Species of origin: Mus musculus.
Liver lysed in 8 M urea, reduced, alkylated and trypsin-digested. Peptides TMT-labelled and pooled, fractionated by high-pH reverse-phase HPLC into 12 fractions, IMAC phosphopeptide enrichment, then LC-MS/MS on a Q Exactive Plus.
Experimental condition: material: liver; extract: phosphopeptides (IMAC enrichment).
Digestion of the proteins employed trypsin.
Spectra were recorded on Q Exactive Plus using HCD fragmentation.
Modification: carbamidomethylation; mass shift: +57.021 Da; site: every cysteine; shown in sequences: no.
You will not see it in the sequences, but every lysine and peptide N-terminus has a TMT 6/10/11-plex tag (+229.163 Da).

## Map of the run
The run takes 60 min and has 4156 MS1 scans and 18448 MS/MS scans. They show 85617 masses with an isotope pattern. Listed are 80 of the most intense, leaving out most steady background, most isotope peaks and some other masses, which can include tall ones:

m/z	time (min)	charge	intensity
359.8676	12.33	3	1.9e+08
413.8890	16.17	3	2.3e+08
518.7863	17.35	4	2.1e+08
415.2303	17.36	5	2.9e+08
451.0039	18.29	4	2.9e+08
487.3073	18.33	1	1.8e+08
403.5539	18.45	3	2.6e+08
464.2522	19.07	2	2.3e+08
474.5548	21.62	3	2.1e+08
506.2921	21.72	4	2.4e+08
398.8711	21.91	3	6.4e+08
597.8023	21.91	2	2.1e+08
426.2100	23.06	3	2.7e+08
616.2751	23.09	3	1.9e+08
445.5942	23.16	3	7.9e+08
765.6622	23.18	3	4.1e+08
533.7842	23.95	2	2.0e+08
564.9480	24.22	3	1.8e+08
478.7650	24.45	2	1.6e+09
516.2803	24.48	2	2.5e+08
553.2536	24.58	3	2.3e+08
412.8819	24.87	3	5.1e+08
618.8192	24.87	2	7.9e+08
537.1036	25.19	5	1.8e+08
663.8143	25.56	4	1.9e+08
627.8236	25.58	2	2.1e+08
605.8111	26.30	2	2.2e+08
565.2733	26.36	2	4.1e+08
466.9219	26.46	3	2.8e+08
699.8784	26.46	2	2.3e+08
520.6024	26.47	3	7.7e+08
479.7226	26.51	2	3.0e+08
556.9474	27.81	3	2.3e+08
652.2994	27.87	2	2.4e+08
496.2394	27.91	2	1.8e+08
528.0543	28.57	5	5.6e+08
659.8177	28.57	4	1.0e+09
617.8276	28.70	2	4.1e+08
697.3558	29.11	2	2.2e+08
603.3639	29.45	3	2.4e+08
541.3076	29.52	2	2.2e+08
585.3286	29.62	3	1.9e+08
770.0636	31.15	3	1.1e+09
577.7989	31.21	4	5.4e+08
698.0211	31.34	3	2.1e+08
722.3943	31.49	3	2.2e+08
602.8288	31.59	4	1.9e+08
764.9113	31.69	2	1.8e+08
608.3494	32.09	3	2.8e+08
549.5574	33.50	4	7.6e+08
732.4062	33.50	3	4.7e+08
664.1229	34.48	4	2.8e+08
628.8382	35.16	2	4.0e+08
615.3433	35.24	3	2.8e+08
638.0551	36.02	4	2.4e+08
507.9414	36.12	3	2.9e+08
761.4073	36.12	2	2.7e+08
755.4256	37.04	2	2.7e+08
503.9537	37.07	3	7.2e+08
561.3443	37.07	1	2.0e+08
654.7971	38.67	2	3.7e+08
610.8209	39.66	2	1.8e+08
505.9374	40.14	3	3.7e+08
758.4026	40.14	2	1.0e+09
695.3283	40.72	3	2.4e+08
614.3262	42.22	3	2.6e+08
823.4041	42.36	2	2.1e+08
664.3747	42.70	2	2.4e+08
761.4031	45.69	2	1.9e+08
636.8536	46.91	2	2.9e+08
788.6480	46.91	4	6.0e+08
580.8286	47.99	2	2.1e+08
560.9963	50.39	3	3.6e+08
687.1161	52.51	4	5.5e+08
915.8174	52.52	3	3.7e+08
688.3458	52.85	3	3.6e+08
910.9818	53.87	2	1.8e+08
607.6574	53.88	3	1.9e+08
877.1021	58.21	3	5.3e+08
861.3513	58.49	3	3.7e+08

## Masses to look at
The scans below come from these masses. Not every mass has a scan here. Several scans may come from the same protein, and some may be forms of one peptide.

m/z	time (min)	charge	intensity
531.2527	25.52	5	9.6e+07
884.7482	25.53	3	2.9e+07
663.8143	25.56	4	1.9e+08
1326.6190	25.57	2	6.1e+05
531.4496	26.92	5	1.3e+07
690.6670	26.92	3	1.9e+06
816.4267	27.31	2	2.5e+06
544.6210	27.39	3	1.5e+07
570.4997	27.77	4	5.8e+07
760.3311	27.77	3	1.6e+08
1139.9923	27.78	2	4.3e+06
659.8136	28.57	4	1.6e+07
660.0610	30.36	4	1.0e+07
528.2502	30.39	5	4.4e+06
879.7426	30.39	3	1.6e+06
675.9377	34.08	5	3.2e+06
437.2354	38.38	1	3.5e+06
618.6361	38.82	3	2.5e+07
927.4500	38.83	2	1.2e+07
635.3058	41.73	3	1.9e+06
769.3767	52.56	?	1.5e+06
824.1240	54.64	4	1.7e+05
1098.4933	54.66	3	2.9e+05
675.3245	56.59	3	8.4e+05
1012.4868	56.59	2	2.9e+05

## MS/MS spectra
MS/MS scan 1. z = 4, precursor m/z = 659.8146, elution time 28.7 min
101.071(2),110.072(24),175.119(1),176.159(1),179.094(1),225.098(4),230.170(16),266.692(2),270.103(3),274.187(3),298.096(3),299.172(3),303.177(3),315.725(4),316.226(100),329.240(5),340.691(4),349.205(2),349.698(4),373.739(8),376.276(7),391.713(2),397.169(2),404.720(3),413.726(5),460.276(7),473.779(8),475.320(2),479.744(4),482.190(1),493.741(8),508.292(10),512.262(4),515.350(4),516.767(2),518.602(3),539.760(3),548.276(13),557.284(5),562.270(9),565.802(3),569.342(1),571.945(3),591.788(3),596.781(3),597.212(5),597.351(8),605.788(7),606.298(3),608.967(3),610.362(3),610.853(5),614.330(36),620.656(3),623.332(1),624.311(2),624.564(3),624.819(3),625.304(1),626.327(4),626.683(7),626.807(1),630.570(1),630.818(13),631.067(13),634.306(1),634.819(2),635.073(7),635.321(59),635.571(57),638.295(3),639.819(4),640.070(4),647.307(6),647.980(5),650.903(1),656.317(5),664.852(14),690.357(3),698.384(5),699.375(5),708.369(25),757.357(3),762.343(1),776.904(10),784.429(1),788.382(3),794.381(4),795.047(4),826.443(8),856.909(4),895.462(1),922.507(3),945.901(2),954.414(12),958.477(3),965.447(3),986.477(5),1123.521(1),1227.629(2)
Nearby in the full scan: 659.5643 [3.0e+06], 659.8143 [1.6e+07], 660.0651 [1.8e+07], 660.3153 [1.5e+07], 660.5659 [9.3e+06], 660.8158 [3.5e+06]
Peak labels: 376.276 = y1 +K, 266.692 = y2 2+ +R, 316.226 = y3 2+ +V, 373.739 = y4 2+ +D, 473.779 = y6 2+ +AE, 557.284 = y7 2+ +S[Phospho], 757.357 = y11 2+, 329.240 = b1 +V, 460.276 = b2 +M, 299.172 = b3 2+ +H, 698.384 = b4 +T, 349.698 = b4 2+, 826.443 = b5 +Q, 413.726 = b5 2+, 986.477 = b6 +C, 493.741 = b6 2+, 1123.521 = b7 +H, 562.270 = b7 2+, 605.788 = b8 2+ +S, 656.317 = b9 2+ +T, 762.343 = b11 2+ +PD, 945.901 = b14 2+ +S[Phospho]AE, 515.350 = y2-NH3, 508.292 = y7-H3PO4 2+, 548.276 = y7-H2O 2+, 565.802 = y8-H3PO4 2+, 614.330 = y9-H3PO4 2+, 664.852 = y10-H3PO4 2+, 708.369 = y11-H3PO4 2+, 776.904 = y12-H3PO4 2+, 856.909 = y13-H3PO4 2+, 340.691 = b4-H2O 2+, 404.720 = b5-H2O 2+, 596.781 = b8-H2O 2+, 647.307 = b9-H2O 2+, 954.414 = b15-H3PO4 2+, 569.342 = a3, 958.477 = a6, 635.321 = precursor-H3PO4 4+, 225.098 = int HS, 270.103 = int CH-CO, 298.096 = int CH, 101.071 = immonium Q, 110.072 = immonium H, 230.170 = cleaved tag, 635.571 = precursor-H3PO4 4+ isotope
Possible identities: {"VMHTQCHSTPDS[Phospho]AEDVRK": "near certain"}
From: Alpha-2-HS-glycoprotein (Ahsg, P29699)

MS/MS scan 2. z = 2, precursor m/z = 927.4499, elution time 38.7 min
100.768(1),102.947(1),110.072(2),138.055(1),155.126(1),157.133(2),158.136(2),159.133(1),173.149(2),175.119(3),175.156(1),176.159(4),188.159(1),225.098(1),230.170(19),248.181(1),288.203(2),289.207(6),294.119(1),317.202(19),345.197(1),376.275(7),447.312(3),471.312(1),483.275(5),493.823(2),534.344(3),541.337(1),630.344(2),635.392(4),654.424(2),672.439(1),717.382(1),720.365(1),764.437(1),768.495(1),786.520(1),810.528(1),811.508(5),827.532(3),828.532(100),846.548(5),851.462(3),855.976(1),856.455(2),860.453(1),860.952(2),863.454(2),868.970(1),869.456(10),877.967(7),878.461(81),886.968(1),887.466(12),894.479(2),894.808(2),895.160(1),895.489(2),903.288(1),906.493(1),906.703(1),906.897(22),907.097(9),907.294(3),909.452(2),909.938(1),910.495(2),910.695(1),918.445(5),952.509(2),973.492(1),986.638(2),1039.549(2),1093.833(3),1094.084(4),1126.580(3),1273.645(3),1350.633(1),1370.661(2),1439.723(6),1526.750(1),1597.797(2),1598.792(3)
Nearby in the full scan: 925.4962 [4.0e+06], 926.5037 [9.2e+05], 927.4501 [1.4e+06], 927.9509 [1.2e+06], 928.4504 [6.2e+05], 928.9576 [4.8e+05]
Peak labels: 376.275 = y1 +K, 447.312 = y2 +A, 534.344 = y3 +S, 635.392 = y4 +T, 764.437 = y5 +E, 851.462 = y6 +S, 952.509 = y7 +T, 1039.549 = y8 +S, 1126.580 = y9 +S, 1273.645 = y10 +F, 317.202 = b1 +S, 1439.723 = y12-H3PO4, 720.365 = y12-H3PO4 2+, 483.275 = b3-H3PO4, 630.344 = b4-H3PO4, 717.382 = b5-H3PO4, 289.207 = a1, 878.461 = precursor-H3PO4 2+, 918.445 = precursor-H2O 2+, 230.170 = cleaved tag
Possible identities: {"SPS[Phospho]FSSTSETSAK": "near certain"}
From: Trafficking protein particle complex subunit 12 (Trappc12, Q8K2L8)

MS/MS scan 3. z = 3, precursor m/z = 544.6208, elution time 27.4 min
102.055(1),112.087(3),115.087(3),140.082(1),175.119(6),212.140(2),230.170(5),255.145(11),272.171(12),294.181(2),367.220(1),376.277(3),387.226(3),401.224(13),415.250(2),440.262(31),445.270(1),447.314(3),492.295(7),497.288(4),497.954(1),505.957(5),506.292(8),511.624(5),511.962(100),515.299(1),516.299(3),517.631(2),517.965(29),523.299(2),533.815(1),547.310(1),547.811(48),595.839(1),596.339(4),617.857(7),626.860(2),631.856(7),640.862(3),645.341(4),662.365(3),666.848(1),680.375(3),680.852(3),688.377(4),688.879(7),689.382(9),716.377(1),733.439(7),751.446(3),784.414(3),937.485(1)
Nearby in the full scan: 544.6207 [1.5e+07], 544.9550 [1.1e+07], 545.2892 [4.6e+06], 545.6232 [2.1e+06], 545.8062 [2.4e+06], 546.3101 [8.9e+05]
Peak labels: 175.119 = y1 +R, 272.171 = y2 +P, 440.262 = y4 +PA, 415.250 = b3 +GGA, 516.299 = b4 +T, 645.341 = b5 +E, 401.224 = b6 2+ +R, 506.292 = b8 2+ +PL, 255.145 = y2-NH3, 523.299 = y5-H3PO4, 733.439 = y7-H3PO4, 367.220 = y7-H3PO4 2+, 445.270 = y8-H3PO4 2+, 595.839 = y11-H3PO4 2+, 784.414 = b6-NH3, 497.288 = b8-H2O 2+, 547.811 = b9-H3PO4 2+, 596.339 = b10-H3PO4 2+, 631.856 = b11-H3PO4 2+, 511.962 = precursor-H3PO4 3+, 102.055 = immonium E, 112.087 = immonium R-NH3, 230.170 = cleaved tag
Possible identities: {"GGATERPLT[Phospho]PAPR": "near certain"}
From: Trinucleotide repeat-containing gene 18 protein (Tnrc18, Q80WC3)

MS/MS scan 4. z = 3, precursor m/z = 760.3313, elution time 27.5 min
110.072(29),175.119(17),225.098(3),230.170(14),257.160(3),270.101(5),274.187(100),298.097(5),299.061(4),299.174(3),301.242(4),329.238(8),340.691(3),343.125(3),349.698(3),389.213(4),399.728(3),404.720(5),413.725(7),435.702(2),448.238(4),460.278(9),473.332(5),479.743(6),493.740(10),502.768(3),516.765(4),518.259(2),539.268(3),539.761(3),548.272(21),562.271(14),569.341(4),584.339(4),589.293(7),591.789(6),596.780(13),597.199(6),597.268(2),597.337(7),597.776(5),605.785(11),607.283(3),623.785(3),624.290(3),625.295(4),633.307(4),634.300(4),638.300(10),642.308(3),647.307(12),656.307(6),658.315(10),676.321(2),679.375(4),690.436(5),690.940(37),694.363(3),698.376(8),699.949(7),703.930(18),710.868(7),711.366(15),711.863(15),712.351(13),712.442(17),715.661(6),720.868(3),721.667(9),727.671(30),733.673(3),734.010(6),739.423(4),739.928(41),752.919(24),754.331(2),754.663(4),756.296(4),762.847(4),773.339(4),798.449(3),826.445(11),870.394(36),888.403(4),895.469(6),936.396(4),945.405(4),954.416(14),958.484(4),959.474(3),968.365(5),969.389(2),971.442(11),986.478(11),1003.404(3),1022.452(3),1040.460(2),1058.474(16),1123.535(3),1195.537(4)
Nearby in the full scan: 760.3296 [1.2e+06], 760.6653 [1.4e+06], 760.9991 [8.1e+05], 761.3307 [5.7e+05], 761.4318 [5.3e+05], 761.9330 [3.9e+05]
Compared with scan 1, the neutral mass is about 357.26 Da lighter. Recurring here: scan 1's b5, b5 2+, b6, b6 2+, b7, b7 2+, b8 2+ and b9 2+.
Peak labels: 175.119 = y1 +R, 274.187 = y2 +V, 389.213 = y3 +D, 518.259 = y4 +E, 589.293 = y5 +A, 756.296 = y6 +S[Phospho], 968.365 = y8 +PD, 329.238 = b1 +V, 460.278 = b2 +M, 597.337 = b3 +H, 299.174 = b3 2+, 698.376 = b4 +T, 349.698 = b4 2+, 826.445 = b5 +Q, 413.725 = b5 2+, 986.478 = b6 +C, 493.740 = b6 2+, 1123.535 = b7 +H, 562.271 = b7 2+, 605.785 = b8 2+ +S, 656.307 = b9 2+ +T, 1003.404 = b15 2+, 257.160 = y2-NH3, 658.315 = y6-H3PO4, 773.339 = y7-H3PO4, 870.394 = y8-H3PO4, 435.702 = y8-H3PO4 2+, 971.442 = y9-H3PO4, 1058.474 = y10-H3PO4, 1195.537 = y11-H3PO4, 340.691 = b4-H2O 2+, 404.720 = b5-H2O 2+, 596.780 = b8-H2O 2+, 597.268 = b8-NH3 2+, 647.307 = b9-H2O 2+, 954.416 = b15-H3PO4 2+, 301.242 = a1, 569.341 = a3, 798.449 = a5, 958.484 = a6, 727.671 = precursor-H3PO4 3+, 754.331 = precursor-H2O 3+, 754.663 = precursor-NH3 3+, 225.098 = int HS, 270.101 = int CH-CO, 298.097 = int CH, 110.072 = immonium H, 230.170 = cleaved tag
Possible identities: {"VMHTQCHSTPDS[Phospho]AEDVR": "near certain"}
From: Alpha-2-HS-glycoprotein (Ahsg, P29699)

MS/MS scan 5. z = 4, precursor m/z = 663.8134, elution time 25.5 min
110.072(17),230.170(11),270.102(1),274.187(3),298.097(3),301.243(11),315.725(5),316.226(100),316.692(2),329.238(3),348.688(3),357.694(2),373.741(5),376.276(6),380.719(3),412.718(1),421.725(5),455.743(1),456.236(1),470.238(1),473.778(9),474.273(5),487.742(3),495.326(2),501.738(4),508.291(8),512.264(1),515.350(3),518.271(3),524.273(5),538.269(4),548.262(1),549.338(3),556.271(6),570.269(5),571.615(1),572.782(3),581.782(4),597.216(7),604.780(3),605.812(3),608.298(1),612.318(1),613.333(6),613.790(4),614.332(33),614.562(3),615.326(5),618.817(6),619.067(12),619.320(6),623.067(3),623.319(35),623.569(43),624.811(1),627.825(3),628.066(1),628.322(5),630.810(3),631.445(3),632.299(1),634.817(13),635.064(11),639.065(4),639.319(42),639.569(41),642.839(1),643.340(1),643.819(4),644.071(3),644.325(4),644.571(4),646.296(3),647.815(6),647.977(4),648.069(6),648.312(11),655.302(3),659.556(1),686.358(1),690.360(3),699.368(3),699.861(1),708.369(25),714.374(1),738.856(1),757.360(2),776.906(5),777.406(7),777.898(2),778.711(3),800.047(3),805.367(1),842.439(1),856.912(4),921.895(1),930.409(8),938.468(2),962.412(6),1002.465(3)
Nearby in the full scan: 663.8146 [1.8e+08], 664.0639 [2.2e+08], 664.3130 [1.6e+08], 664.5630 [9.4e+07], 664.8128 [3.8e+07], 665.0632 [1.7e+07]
Against scan 1, the neutral mass is about 16.00 Da heavier. Shared peaks include that scan's b1, y1, y3 2+, y4 2+, y6 2+ and y11 2+. Moved by the same mass, divided by the ion's charge: scan 1's b4 to 714.374, b4 2+ to 357.694, b5 to 842.439, b5 2+ to 421.725, b6 to 1002.465.
Peak labels: 376.276 = y1 +K, 631.445 = y3 +VR, 316.226 = y3 2+, 373.741 = y4 2+ +D, 473.778 = y6 2+ +AE, 757.360 = y11 2+, 329.238 = b1 +V, 613.333 = b3 +M[Oxidation]H, 714.374 = b4 +T, 357.694 = b4 2+, 842.439 = b5 +Q, 421.725 = b5 2+, 1002.465 = b6 +C, 501.738 = b6 2+, 570.269 = b7 2+ +H, 613.790 = b8 2+ +S, 515.350 = y2-NH3, 508.291 = y7-H3PO4 2+, 614.332 = y9-H3PO4 2+, 708.369 = y11-H3PO4 2+, 776.906 = y12-H3PO4 2+, 856.912 = y13-H3PO4 2+, 549.338 = b3-CH4SO, 348.688 = b4-H2O 2+, 412.718 = b5-H2O 2+, 938.468 = b6-CH4SO, 604.780 = b8-H2O 2+, 655.302 = b9-H2O 2+, 962.412 = b15-H3PO4 2+, 301.243 = a1, 639.319 = precursor-H3PO4 4+, 647.815 = precursor-CH4SO 4+, 659.556 = precursor-NH3 4+, 270.102 = int CH-CO, 298.097 = int CH, 110.072 = immonium H, 230.170 = cleaved tag, 639.569 = precursor-H3PO4 4+ isotope, 648.069 = precursor-CH4SO 4+ isotope, 777.406 = y12-H3PO4 2+ isotope
Possible identities: {"VM[Oxidation]HTQCHSTPDS[Phospho]AEDVRK": "very likely", "VM[Oxidation]HTQCHST[Phospho]PDSAEDVRK": "long shot"}
The site of the modification is ambiguous.
From: Alpha-2-HS-glycoprotein (Ahsg, P29699)

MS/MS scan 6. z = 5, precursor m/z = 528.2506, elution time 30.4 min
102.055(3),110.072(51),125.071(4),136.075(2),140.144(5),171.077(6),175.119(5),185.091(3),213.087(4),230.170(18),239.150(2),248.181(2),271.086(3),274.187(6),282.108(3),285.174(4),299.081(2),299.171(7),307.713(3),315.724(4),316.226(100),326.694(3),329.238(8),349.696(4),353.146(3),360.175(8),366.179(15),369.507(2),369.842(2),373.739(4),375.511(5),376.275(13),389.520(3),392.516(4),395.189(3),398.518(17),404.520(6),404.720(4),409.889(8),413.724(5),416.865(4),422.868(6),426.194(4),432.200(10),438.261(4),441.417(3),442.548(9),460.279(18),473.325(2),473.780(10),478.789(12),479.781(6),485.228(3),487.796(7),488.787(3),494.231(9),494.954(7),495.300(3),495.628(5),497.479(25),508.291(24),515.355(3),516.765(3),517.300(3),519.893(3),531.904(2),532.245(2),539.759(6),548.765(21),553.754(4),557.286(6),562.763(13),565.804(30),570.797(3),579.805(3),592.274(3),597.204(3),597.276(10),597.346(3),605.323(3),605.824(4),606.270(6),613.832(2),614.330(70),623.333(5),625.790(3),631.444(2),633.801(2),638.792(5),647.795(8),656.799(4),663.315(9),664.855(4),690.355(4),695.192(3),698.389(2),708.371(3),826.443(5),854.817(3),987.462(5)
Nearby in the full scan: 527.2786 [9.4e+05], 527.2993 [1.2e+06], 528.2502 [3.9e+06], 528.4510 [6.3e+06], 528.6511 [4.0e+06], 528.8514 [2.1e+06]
Peak labels: 376.275 = y1 +K, 631.444 = y3 +VR, 316.226 = y3 2+, 373.739 = y4 2+ +D, 438.261 = y5 2+ +E, 473.780 = y6 2+ +A, 663.315 = y9 2+ +PDS[Phospho], 442.548 = y9 3+, 329.238 = b1 +V, 460.279 = b2 +M, 299.171 = b3 2+ +H, 698.389 = b4 +T, 349.696 = b4 2+, 826.443 = b5 +Q, 413.724 = b5 2+, 515.355 = y2-NH3, 307.713 = y3-NH3 2+, 508.291 = y7-H3PO4 2+, 548.765 = y7-NH3 2+, 565.804 = y8-H3PO4 2+, 614.330 = y9-H3PO4 2+, 664.855 = y10-H3PO4 2+, 708.371 = y11-H3PO4 2+, 404.720 = b5-H2O 2+, 485.228 = b6-NH3 2+, 553.754 = b7-NH3 2+, 597.276 = b8-NH3 2+, 647.795 = b9-NH3 2+, 185.091 = int PD-CO, 213.087 = int PD, 695.192 = int PDS[Phospho]AED, 102.055 = immonium E, 110.072 = immonium H, 230.170 = cleaved tag
Possible identities: {"VMHTQCHSTPDS[Phospho]AEDVRK at M+1": "very likely"}
From: Alpha-2-HS-glycoprotein (Ahsg, P29699)

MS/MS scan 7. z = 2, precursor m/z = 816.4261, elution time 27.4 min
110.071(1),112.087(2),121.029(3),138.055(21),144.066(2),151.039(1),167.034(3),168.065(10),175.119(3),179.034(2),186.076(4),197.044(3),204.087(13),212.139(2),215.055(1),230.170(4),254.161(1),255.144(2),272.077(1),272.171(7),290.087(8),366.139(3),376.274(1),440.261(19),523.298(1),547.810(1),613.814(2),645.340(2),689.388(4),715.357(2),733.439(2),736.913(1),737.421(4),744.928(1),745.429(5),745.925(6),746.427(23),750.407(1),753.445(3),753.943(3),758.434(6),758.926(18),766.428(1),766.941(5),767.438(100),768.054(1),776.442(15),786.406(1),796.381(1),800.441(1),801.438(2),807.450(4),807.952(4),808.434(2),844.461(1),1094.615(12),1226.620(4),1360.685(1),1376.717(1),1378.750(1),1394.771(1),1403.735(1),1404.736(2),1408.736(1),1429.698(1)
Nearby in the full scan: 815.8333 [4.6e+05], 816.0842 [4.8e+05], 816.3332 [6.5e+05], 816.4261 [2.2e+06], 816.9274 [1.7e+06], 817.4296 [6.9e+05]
The same neutral mass as scan 3, at another charge and at about the same time. Shared peaks include scan 3's b5, y1, y2 and y4.
Peak labels: 175.119 = y1 +R, 272.171 = y2 +P, 440.261 = y4 +PA, 645.340 = b5, 801.438 = b6 +R, 1360.685 = b11, 254.161 = y2-H2O, 255.144 = y2-NH3, 523.298 = y5-H3PO4, 733.439 = y7-H3PO4, 1094.615 = b9-H3PO4, 547.810 = b9-H3PO4 2+, 767.438 = precursor-H3PO4 2+, 112.087 = immonium R-NH3, 230.170 = cleaved tag
Possible identities: {"GGATERPLT[Phospho]PAPR": "near certain"}
From: Trinucleotide repeat-containing gene 18 protein (Tnrc18, Q80WC3)

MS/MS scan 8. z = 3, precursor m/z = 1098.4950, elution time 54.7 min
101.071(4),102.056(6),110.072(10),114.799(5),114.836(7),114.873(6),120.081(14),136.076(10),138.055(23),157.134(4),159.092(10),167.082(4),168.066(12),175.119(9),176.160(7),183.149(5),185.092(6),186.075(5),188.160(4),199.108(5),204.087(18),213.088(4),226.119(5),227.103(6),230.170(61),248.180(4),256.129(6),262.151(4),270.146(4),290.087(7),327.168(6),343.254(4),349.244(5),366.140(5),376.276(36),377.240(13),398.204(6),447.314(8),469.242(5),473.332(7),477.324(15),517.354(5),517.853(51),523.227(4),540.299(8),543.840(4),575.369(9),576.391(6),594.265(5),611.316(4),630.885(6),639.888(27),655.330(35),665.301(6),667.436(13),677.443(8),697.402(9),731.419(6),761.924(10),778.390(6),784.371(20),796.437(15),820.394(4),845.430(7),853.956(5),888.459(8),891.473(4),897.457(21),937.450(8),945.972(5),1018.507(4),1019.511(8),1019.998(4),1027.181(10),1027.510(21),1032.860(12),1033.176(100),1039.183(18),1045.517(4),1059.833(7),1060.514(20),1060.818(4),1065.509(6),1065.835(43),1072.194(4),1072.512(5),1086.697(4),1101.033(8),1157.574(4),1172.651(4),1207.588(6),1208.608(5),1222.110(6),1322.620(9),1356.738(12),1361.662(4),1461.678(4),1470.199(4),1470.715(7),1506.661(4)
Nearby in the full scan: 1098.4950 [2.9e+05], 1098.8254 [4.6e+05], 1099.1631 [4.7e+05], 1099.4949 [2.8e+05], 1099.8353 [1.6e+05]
Peak labels: 376.276 = y1 +K, 477.324 = y2 +T, 576.391 = y3 +V, 677.443 = y4 +T, 517.853 = y5 2+ +K, 575.369 = y6 2+ +D, 639.888 = y7 2+ +E, 697.402 = y8 2+ +D, 761.924 = y9 2+ +E, 845.430 = y10 2+ +S[Phospho], 377.240 = b1 +F, 540.299 = b2 +Y, 655.330 = b3 +D, 784.371 = b4 +E, 897.457 = b5 +I, 1060.514 = b6 +Y, 1207.588 = b7 +F, 1322.620 = b8 +D, 630.885 = y7-H2O 2+, 796.437 = y10-H3PO4 2+, 853.956 = y11-H3PO4 2+, 937.450 = y12-H3PO4 2+, 1506.661 = b10-H3PO4, 349.244 = a1, 1065.835 = precursor-H3PO4 3+, 102.056 = immonium E, 120.081 = immonium F, 136.076 = immonium Y, 230.170 = cleaved tag
Possible identities: {"FYDEIYFDS[Phospho]DS[Phospho]EDEDKTVTK": "near certain"}
From: E2F-associated phosphoprotein (Eapp, Q5BU09)

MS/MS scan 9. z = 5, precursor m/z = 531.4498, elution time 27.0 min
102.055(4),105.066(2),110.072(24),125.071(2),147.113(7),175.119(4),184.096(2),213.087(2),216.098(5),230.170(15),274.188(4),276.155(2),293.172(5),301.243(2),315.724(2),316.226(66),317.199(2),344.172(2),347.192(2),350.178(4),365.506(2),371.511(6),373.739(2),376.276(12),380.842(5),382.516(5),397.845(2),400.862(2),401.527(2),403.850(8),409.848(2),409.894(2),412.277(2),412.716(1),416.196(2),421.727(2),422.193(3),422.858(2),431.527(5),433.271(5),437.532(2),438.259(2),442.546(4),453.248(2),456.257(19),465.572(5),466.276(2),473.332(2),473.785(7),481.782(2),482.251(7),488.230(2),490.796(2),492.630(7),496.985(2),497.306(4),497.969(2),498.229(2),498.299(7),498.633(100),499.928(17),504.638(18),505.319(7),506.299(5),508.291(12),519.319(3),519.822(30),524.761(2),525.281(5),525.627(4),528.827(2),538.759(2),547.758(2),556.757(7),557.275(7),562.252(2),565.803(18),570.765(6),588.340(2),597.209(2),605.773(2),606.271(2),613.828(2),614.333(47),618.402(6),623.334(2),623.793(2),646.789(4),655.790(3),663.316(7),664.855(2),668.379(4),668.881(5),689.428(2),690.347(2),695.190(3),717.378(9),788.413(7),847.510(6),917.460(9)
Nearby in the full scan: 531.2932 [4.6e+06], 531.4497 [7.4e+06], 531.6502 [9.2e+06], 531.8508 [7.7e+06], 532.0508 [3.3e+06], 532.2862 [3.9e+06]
Peak labels: 376.276 = y1 +K, 316.226 = y3 2+ +VR, 373.739 = y4 2+ +D, 438.259 = y5 2+ +E, 473.785 = y6 2+ +A, 557.275 = y7 2+ +S[Phospho], 663.316 = y9 2+ +PD, 442.546 = y9 3+, 421.727 = b5 2+, 508.291 = y7-H3PO4 2+, 565.803 = y8-H3PO4 2+, 606.271 = y8-NH3 2+, 614.333 = y9-H3PO4 2+, 664.855 = y10-H3PO4 2+, 412.277 = b2-CH4SO, 412.716 = b5-H2O 2+, 655.790 = b9-NH3 2+, 301.243 = a1, 695.190 = int PDS[Phospho]AED, 102.055 = immonium E, 110.072 = immonium H, 230.170 = cleaved tag
Possible identities: {"VM[Oxidation]HTQCHSTPDS[Phospho]AEDVRK at M+1": "toss-up", "VM[Oxidation]HTQ[Deamidated]CHSTPDS[Phospho]AEDVRK": "long shot"}
The extra dalton could be deamidation or an isotope peak.
From: Alpha-2-HS-glycoprotein (Ahsg, P29699), if the peptide is right

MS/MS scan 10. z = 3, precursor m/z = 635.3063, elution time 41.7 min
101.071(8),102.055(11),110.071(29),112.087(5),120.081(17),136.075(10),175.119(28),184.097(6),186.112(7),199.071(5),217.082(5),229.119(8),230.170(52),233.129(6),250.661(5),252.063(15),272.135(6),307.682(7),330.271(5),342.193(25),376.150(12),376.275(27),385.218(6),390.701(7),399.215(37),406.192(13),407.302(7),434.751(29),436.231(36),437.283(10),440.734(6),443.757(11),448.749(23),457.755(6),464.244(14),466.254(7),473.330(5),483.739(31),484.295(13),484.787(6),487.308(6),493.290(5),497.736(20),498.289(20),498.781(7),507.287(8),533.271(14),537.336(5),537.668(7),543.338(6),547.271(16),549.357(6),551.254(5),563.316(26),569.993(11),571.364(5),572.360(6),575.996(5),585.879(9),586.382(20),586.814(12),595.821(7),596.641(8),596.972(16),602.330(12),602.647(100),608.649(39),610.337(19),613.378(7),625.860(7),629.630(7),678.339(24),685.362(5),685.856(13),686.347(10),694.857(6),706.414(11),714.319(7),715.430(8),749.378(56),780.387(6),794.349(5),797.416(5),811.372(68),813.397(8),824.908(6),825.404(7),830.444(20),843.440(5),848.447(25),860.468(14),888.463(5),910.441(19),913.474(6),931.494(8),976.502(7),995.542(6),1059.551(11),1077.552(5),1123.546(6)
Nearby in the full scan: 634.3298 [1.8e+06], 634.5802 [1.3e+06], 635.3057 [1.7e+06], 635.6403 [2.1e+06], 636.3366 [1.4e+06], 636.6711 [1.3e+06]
Peak labels: 175.119 = y1 +R, 436.231 = y3 +FN, 551.254 = y4 +D, 714.319 = y5 +Y, 811.372 = y6 +P, 406.192 = y6 2+, 910.441 = y7 +V, 1123.546 = y9 +NV, 250.661 = b2 2+ +NR, 307.682 = b3 2+ +N, 497.736 = b6 2+ +S[Phospho]NV, 547.271 = b7 2+ +V, 272.135 = y2-NH3, 794.349 = y6-NH3, 342.193 = b4-H3PO4 2+, 797.416 = b5-H3PO4, 399.215 = b5-H3PO4 2+, 448.749 = b6-H3PO4 2+, 685.856 = b10-H3PO4 2+, 602.647 = precursor-H3PO4 3+, 629.630 = precursor-NH3 3+, 376.150 = int PYD, 112.087 = immonium R-NH3, 120.081 = immonium F, 136.075 = immonium Y, 230.170 = cleaved tag
Possible identities: {"NRNS[Phospho]NVVPYDFNR": "near certain"}
From: Receptor-type tyrosine-protein phosphatase C (Ptprc, P06800)

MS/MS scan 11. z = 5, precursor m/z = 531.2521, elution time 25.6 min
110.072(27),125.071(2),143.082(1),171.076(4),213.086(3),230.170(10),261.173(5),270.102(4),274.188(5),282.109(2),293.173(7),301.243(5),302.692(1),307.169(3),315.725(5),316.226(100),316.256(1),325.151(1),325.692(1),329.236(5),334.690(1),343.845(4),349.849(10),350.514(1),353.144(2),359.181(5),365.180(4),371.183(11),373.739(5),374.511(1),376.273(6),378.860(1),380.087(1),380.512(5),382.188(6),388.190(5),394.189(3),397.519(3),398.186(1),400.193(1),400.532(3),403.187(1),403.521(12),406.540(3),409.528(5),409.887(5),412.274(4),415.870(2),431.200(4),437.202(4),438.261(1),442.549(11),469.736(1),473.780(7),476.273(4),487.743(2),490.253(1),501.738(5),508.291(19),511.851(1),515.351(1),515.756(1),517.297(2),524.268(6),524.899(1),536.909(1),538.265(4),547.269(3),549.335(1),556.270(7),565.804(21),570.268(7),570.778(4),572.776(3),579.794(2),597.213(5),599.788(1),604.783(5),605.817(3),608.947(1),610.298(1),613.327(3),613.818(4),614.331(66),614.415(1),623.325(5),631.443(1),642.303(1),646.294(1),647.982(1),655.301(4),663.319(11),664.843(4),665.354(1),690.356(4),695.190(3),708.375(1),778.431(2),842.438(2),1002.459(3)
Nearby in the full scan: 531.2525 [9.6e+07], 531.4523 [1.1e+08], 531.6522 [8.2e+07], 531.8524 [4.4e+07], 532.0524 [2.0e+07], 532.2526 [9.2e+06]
Same neutral mass as scan 5, in a different charge state and at about the same time. Shared peaks include that scan's b6, b6 2+, b7 2+, y1, y3, y3 2+, y4 2+ and y6 2+.
Peak labels: 376.273 = y1 +K, 631.443 = y3 +VR, 316.226 = y3 2+, 373.739 = y4 2+ +D, 438.261 = y5 2+ +E, 473.780 = y6 2+ +A, 663.319 = y9 2+ +PDS[Phospho], 442.549 = y9 3+, 329.236 = b1 +V, 476.273 = b2 +M[Oxidation], 613.327 = b3 +H, 307.169 = b3 2+, 842.438 = b5 +TQ, 1002.459 = b6 +C, 501.738 = b6 2+, 570.268 = b7 2+ +H, 380.512 = b7 3+, 409.528 = b8 3+ +S, 515.351 = y2-NH3, 614.415 = y3-NH3, 508.291 = y7-H3PO4 2+, 565.804 = y8-H3PO4 2+, 614.331 = y9-H3PO4 2+, 664.843 = y10-H3PO4 2+, 708.375 = y11-H3PO4 2+, 412.274 = b2-CH4SO, 549.335 = b3-CH4SO, 604.783 = b8-H2O 2+, 655.301 = b9-H2O 2+, 301.243 = a1, 213.086 = int PD, 380.087 = int PDS[Phospho], 695.190 = int PDS[Phospho]AED, 110.072 = immonium H, 230.170 = cleaved tag
Possible identities: {"VM[Oxidation]HTQCHSTPDS[Phospho]AEDVRK": "likely", "VM[Oxidation]HTQCHST[Phospho]PDSAEDVRK": "long shot", "VM[Oxidation]HTQCHS[Phospho]TPDSAEDVRK": "long shot"}
The site of the modification is ambiguous.
From: Alpha-2-HS-glycoprotein (Ahsg, P29699)

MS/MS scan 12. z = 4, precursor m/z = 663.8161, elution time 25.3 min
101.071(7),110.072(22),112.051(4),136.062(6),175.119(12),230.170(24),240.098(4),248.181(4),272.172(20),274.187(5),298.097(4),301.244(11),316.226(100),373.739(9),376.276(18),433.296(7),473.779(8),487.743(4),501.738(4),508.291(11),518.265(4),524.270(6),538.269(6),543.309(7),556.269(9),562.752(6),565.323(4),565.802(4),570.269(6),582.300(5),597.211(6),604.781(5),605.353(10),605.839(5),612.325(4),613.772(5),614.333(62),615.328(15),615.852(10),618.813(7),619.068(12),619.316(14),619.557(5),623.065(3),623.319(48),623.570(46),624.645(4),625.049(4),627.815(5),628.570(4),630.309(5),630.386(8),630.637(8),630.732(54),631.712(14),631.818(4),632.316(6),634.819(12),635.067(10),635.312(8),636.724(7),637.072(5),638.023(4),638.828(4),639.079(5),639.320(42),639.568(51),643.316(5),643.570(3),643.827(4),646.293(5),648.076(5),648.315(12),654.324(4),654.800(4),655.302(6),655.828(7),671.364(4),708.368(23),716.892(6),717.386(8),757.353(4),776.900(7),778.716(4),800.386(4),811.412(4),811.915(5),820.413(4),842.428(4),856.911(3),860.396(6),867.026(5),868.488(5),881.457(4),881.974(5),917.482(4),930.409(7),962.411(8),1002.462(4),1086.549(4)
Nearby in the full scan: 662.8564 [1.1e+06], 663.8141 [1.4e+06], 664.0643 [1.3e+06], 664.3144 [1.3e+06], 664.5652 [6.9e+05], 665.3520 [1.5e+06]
The same precursor as scan 5 and at about the same time. Recurring here: scan 5's b6, b6 2+, b7 2+, y1, y3 2+, y4 2+, y6 2+ and y11 2+.
Peak labels: 376.276 = y1 +K, 316.226 = y3 2+ +VR, 373.739 = y4 2+ +D, 473.779 = y6 2+ +AE, 757.353 = y11 2+, 1002.462 = b6, 501.738 = b6 2+, 570.269 = b7 2+ +H, 508.291 = y7-H3PO4 2+, 565.802 = y8-H3PO4 2+, 614.333 = y9-H3PO4 2+, 654.800 = y9-NH3 2+, 708.368 = y11-H3PO4 2+, 776.900 = y12-H3PO4 2+, 856.911 = y13-H3PO4 2+, 604.781 = b8-H2O 2+, 655.302 = b9-H2O 2+, 962.411 = b15-H3PO4 2+, 301.244 = a1, 639.320 = precursor-H3PO4 4+, 101.071 = immonium Q, 110.072 = immonium H, 230.170 = cleaved tag, 639.568 = precursor-H3PO4 4+ isotope
Possible identities: {"VM[Oxidation]HTQCHSTPDS[Phospho]AEDVRK": "very likely", "VM[Oxidation]HTQCHS[Phospho]TPDSAEDVRK": "long shot", "VM[Oxidation]HTQCHST[Phospho]PDSAEDVRK": "long shot"}
The site of the modification is ambiguous.
From: Alpha-2-HS-glycoprotein (Ahsg, P29699)

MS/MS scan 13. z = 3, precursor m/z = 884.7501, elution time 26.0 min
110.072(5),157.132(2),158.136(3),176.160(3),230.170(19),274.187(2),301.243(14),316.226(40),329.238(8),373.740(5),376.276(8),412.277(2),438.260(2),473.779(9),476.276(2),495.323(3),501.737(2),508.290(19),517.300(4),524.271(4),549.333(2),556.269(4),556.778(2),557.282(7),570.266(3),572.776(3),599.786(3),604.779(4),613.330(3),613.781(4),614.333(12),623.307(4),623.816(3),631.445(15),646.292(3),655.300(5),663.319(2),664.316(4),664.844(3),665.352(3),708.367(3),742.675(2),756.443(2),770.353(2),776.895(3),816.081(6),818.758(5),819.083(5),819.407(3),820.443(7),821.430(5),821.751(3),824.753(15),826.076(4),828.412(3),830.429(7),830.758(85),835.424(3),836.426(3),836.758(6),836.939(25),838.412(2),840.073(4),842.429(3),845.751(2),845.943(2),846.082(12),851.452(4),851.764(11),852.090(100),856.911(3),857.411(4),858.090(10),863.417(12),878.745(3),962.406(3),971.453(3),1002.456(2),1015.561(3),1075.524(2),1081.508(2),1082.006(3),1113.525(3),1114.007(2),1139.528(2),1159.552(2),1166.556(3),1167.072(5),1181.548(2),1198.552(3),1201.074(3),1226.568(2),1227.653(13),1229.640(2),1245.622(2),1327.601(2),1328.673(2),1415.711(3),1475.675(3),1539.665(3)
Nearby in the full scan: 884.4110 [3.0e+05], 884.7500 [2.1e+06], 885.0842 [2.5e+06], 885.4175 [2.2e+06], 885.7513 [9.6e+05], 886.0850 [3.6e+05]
The same neutral mass as scan 5, at another charge and at about the same time. Recurring here: scan 5's b6 2+, b7 2+, b8 2+, y1, y3, y3 2+, y4 2+ and y6 2+.
Peak labels: 376.276 = y1 +K, 631.445 = y3 +VR, 316.226 = y3 2+, 373.740 = y4 2+ +D, 438.260 = y5 2+ +E, 473.779 = y6 2+ +A, 557.282 = y7 2+ +S[Phospho], 663.319 = y9 2+ +PD, 329.238 = b1 +V, 476.276 = b2 +M[Oxidation], 613.330 = b3 +H, 842.429 = b5 +TQ, 1002.456 = b6 +C, 501.737 = b6 2+, 1139.528 = b7 +H, 570.266 = b7 2+, 1226.568 = b8 +S, 613.781 = b8 2+, 1327.601 = b9 +T, 664.316 = b9 2+, 1539.665 = b11 +PD, 770.353 = b11 2+, 1015.561 = y7-H3PO4, 508.290 = y7-H3PO4 2+, 1227.653 = y9-H3PO4, 614.333 = y9-H3PO4 2+, 664.844 = y10-H3PO4 2+, 1415.711 = y11-H3PO4, 708.367 = y11-H3PO4 2+, 776.895 = y12-H3PO4 2+, 856.911 = y13-H3PO4 2+, 971.453 = y15-H3PO4 2+, 1113.525 = y17-H3PO4 2+, 412.277 = b2-CH4SO, 549.333 = b3-CH4SO, 1075.524 = b7-CH4SO, 604.779 = b8-H2O 2+, 655.300 = b9-H2O 2+, 962.406 = b15-H3PO4 2+, 301.243 = a1, 852.090 = precursor-H3PO4 3+, 863.417 = precursor-CH4SO 3+, 878.745 = precursor-H2O 3+, 110.072 = immonium H, 230.170 = cleaved tag, 857.411 = y13-H3PO4 2+ isotope
Possible identities: {"VM[Oxidation]HTQCHSTPDS[Phospho]AEDVRK": "near certain"}
From: Alpha-2-HS-glycoprotein (Ahsg, P29699)

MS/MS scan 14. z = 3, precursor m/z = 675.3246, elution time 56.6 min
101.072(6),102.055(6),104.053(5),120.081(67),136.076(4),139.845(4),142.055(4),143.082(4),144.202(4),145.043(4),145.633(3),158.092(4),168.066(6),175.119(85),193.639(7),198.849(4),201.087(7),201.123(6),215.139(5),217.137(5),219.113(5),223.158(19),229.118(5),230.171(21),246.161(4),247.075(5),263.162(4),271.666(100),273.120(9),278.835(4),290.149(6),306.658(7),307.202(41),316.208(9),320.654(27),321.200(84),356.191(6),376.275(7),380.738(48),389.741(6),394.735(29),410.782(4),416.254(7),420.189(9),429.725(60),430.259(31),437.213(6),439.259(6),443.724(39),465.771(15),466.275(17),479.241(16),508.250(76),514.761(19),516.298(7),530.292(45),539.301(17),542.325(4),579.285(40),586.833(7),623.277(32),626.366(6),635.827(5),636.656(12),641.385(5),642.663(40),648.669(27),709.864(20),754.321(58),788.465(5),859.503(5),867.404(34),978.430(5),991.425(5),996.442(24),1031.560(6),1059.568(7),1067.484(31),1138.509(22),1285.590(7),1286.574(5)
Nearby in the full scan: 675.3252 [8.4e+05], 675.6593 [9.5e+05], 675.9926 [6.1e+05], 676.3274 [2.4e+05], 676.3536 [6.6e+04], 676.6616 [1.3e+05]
Peak labels: 175.119 = y1 +R, 290.149 = y2 +D, 437.213 = y3 +F, 219.113 = y3 2+, 508.250 = y4 +A, 623.277 = y5 +D, 754.321 = y6 +M, 867.404 = y7 +I, 996.442 = y8 +E, 1067.484 = y9 +A, 1138.509 = y10 +A, 1285.590 = y11 +F, 193.639 = b1 2+ +R, 320.654 = b3 2+ +SS[Phospho], 443.724 = b5 2+ +VF, 479.241 = b6 2+ +A, 514.761 = b7 2+ +A, 579.285 = b8 2+ +E, 635.827 = b9 2+ +I, 158.092 = y1-NH3, 273.120 = y2-NH3, 420.189 = y3-NH3, 978.430 = y8-H2O, 542.325 = b3-H3PO4, 271.666 = b3-H3PO4 2+, 641.385 = b4-H3PO4, 321.200 = b4-H3PO4 2+, 788.465 = b5-H3PO4, 394.735 = b5-H3PO4 2+, 859.503 = b6-H3PO4, 430.259 = b6-H3PO4 2+, 465.771 = b7-H3PO4 2+, 1059.568 = b8-H3PO4, 530.292 = b8-H3PO4 2+, 586.833 = b9-H3PO4 2+, 709.864 = b11-H3PO4 2+, 642.663 = precursor-H3PO4 3+, 143.082 = int AA, 201.087 = int AE, 247.075 = int MD, 102.055 = immonium E, 104.053 = immonium M, 120.081 = immonium F, 230.171 = cleaved tag, 466.275 = b7-H3PO4 2+ isotope
Possible identities: {"RSS[Phospho]VFAAEIMDAFDR": "very likely", "RS[Phospho]SVFAAEIMDAFDR": "long shot"}
The site of the modification is ambiguous.
From: Bcl-2-related ovarian killer protein (Bok, O35425)

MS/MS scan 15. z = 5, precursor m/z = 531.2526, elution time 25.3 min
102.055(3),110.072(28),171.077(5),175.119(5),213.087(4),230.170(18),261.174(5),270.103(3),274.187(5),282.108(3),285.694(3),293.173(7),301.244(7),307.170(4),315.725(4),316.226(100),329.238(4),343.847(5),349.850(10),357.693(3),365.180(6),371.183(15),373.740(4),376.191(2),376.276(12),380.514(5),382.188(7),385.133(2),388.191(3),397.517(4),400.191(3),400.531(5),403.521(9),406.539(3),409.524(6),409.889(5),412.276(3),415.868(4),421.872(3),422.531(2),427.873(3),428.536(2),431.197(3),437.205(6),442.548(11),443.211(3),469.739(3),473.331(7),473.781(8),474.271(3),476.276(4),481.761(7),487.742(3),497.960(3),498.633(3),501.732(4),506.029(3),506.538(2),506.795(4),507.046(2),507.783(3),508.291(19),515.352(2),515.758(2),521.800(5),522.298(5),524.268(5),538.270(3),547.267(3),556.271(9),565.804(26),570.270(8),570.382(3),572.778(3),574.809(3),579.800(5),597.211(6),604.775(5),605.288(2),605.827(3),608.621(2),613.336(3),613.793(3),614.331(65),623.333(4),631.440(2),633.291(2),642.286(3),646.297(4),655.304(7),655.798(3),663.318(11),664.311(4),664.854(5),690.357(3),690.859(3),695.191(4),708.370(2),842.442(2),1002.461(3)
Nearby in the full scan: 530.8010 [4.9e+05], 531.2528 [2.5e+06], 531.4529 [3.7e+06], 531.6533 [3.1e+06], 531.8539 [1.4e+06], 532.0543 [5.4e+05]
The same neutral mass as scan 13, in a different charge state. Recurring here: scan 13's b8 2+, b9 2+, y1, y3, y3 2+, y4 2+, y6 2+ and y9 2+.
Peak labels: 376.276 = y1 +K, 631.440 = y3 +VR, 316.226 = y3 2+, 373.740 = y4 2+ +D, 473.781 = y6 2+ +AE, 663.318 = y9 2+ +PDS[Phospho], 442.548 = y9 3+, 329.238 = b1 +V, 476.276 = b2 +M[Oxidation], 613.336 = b3 +H, 307.170 = b3 2+, 357.693 = b4 2+ +T, 842.442 = b5 +Q, 1002.461 = b6 +C, 501.732 = b6 2+, 570.270 = b7 2+ +H, 380.514 = b7 3+, 613.793 = b8 2+ +S, 409.524 = b8 3+, 664.311 = b9 2+ +T, 443.211 = b9 3+, 515.352 = y2-NH3, 508.291 = y7-H3PO4 2+, 565.804 = y8-H3PO4 2+, 614.331 = y9-H3PO4 2+, 664.854 = y10-H3PO4 2+, 708.370 = y11-H3PO4 2+, 412.276 = b2-CH4SO, 604.775 = b8-H2O 2+, 655.304 = b9-H2O 2+, 655.798 = b9-NH3 2+, 301.244 = a1, 213.087 = int PD, 695.191 = int PDS[Phospho]AED, 102.055 = immonium E, 110.072 = immonium H, 230.170 = cleaved tag
Possible identities: {"VM[Oxidation]HTQCHSTPDS[Phospho]AEDVRK": "very likely"}
From: Alpha-2-HS-glycoprotein (Ahsg, P29699)

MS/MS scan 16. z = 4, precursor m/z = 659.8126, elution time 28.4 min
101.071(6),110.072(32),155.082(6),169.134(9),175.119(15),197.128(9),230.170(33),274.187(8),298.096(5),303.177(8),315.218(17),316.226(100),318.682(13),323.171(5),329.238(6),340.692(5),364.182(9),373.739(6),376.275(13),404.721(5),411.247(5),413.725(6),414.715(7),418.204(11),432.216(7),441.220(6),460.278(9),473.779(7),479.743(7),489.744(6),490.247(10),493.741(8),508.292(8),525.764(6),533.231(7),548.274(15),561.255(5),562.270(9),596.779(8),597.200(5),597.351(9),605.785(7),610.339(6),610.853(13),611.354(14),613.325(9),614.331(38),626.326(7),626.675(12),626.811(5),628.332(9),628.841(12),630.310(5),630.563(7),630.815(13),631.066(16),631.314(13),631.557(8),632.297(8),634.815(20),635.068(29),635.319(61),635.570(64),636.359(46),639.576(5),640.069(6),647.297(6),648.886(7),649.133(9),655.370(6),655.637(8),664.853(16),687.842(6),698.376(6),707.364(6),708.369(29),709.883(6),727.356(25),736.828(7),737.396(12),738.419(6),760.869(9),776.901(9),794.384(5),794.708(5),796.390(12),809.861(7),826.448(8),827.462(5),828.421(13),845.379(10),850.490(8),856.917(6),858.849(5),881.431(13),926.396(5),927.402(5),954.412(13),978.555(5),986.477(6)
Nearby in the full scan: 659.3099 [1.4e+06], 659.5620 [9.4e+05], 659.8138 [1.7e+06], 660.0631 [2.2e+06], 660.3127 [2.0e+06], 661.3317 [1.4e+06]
The same precursor as scan 1 and at about the same time. The peaks in common include that scan's b6, b6 2+, b7 2+, b8 2+, y1, y3 2+, y4 2+ and y6 2+.
Peak labels: 376.275 = y1 +K, 316.226 = y3 2+ +VR, 373.739 = y4 2+ +D, 473.779 = y6 2+ +AE, 329.238 = b1 +V, 460.278 = b2 +M, 826.448 = b5 +HTQ, 413.725 = b5 2+, 986.477 = b6 +C, 493.741 = b6 2+, 562.270 = b7 2+ +H, 605.785 = b8 2+ +S, 508.292 = y7-H3PO4 2+, 548.274 = y7-H2O 2+, 614.331 = y9-H3PO4 2+, 664.853 = y10-H3PO4 2+, 708.369 = y11-H3PO4 2+, 776.901 = y12-H3PO4 2+, 856.917 = y13-H3PO4 2+, 340.692 = b4-H2O 2+, 404.721 = b5-H2O 2+, 596.779 = b8-H2O 2+, 954.412 = b15-H3PO4 2+, 635.319 = precursor-H3PO4 4+, 101.071 = immonium Q, 110.072 = immonium H, 230.170 = cleaved tag, 635.570 = precursor-H3PO4 4+ isotope
Possible identities: {"VMHTQCHSTPDS[Phospho]AEDVRK": "very likely", "VMHTQCHST[Phospho]PDSAEDVRK": "long shot"}
The site of the modification is ambiguous.
From: Alpha-2-HS-glycoprotein (Ahsg, P29699)

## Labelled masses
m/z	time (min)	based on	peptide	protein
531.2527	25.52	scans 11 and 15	VM[Oxidation]HTQCHSTPDS[Phospho]AEDVRK	Ahsg
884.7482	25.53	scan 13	VM[Oxidation]HTQCHSTPDS[Phospho]AEDVRK	Ahsg
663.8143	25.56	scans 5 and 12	VM[Oxidation]HTQCHSTPDS[Phospho]AEDVRK (site uncertain)	Ahsg
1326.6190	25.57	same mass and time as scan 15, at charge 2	VM[Oxidation]HTQCHSTPDS[Phospho]AEDVRK	Ahsg
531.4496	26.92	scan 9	VM[Oxidation]HTQCHSTPDS[Phospho]AEDVRK at M+1 (uncertain)	Ahsg, if the peptide is right
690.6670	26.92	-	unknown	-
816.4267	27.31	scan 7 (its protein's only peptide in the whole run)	GGATERPLT[Phospho]PAPR	Tnrc18 (rests on one peptide)
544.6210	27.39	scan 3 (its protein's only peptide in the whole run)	GGATERPLT[Phospho]PAPR	Tnrc18 (rests on one peptide)
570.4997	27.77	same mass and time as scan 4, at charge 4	VMHTQCHSTPDS[Phospho]AEDVR	Ahsg
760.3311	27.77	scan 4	VMHTQCHSTPDS[Phospho]AEDVR	Ahsg
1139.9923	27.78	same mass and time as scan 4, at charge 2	VMHTQCHSTPDS[Phospho]AEDVR	Ahsg
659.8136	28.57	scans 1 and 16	VMHTQCHSTPDS[Phospho]AEDVRK	Ahsg
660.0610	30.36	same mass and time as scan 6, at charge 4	VMHTQCHSTPDS[Phospho]AEDVRK at M+1	Ahsg
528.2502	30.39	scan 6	VMHTQCHSTPDS[Phospho]AEDVRK at M+1	Ahsg
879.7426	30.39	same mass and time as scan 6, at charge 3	VMHTQCHSTPDS[Phospho]AEDVRK at M+1	Ahsg
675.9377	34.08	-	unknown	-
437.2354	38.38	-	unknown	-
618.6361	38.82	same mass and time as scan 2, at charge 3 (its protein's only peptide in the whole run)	SPS[Phospho]FSSTSETSAK	Trappc12 (rests on one peptide)
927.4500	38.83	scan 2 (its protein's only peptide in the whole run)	SPS[Phospho]FSSTSETSAK	Trappc12 (rests on one peptide)
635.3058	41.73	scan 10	NRNS[Phospho]NVVPYDFNR	Ptprc
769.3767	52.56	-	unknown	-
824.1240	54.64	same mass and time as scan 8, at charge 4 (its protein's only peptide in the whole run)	FYDEIYFDS[Phospho]DS[Phospho]EDEDKTVTK	Eapp (rests on one peptide)
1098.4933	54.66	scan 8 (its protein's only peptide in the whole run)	FYDEIYFDS[Phospho]DS[Phospho]EDEDKTVTK	Eapp (rests on one peptide)
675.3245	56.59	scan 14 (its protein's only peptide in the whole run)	RSS[Phospho]VFAAEIMDAFDR (site uncertain)	Bok (rests on one peptide)
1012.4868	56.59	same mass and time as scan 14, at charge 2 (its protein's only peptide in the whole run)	RSS[Phospho]VFAAEIMDAFDR (site uncertain)	Bok (rests on one peptide)

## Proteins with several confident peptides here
- Scans 1, 4, 5, 6, 11, 12, 13, 15 and 16: 2 peptides of Alpha-2-HS-glycoprotein (Ahsg, P29699). These scans cover residues 127-144 of its 345 residues. Scan 9 may belong here too.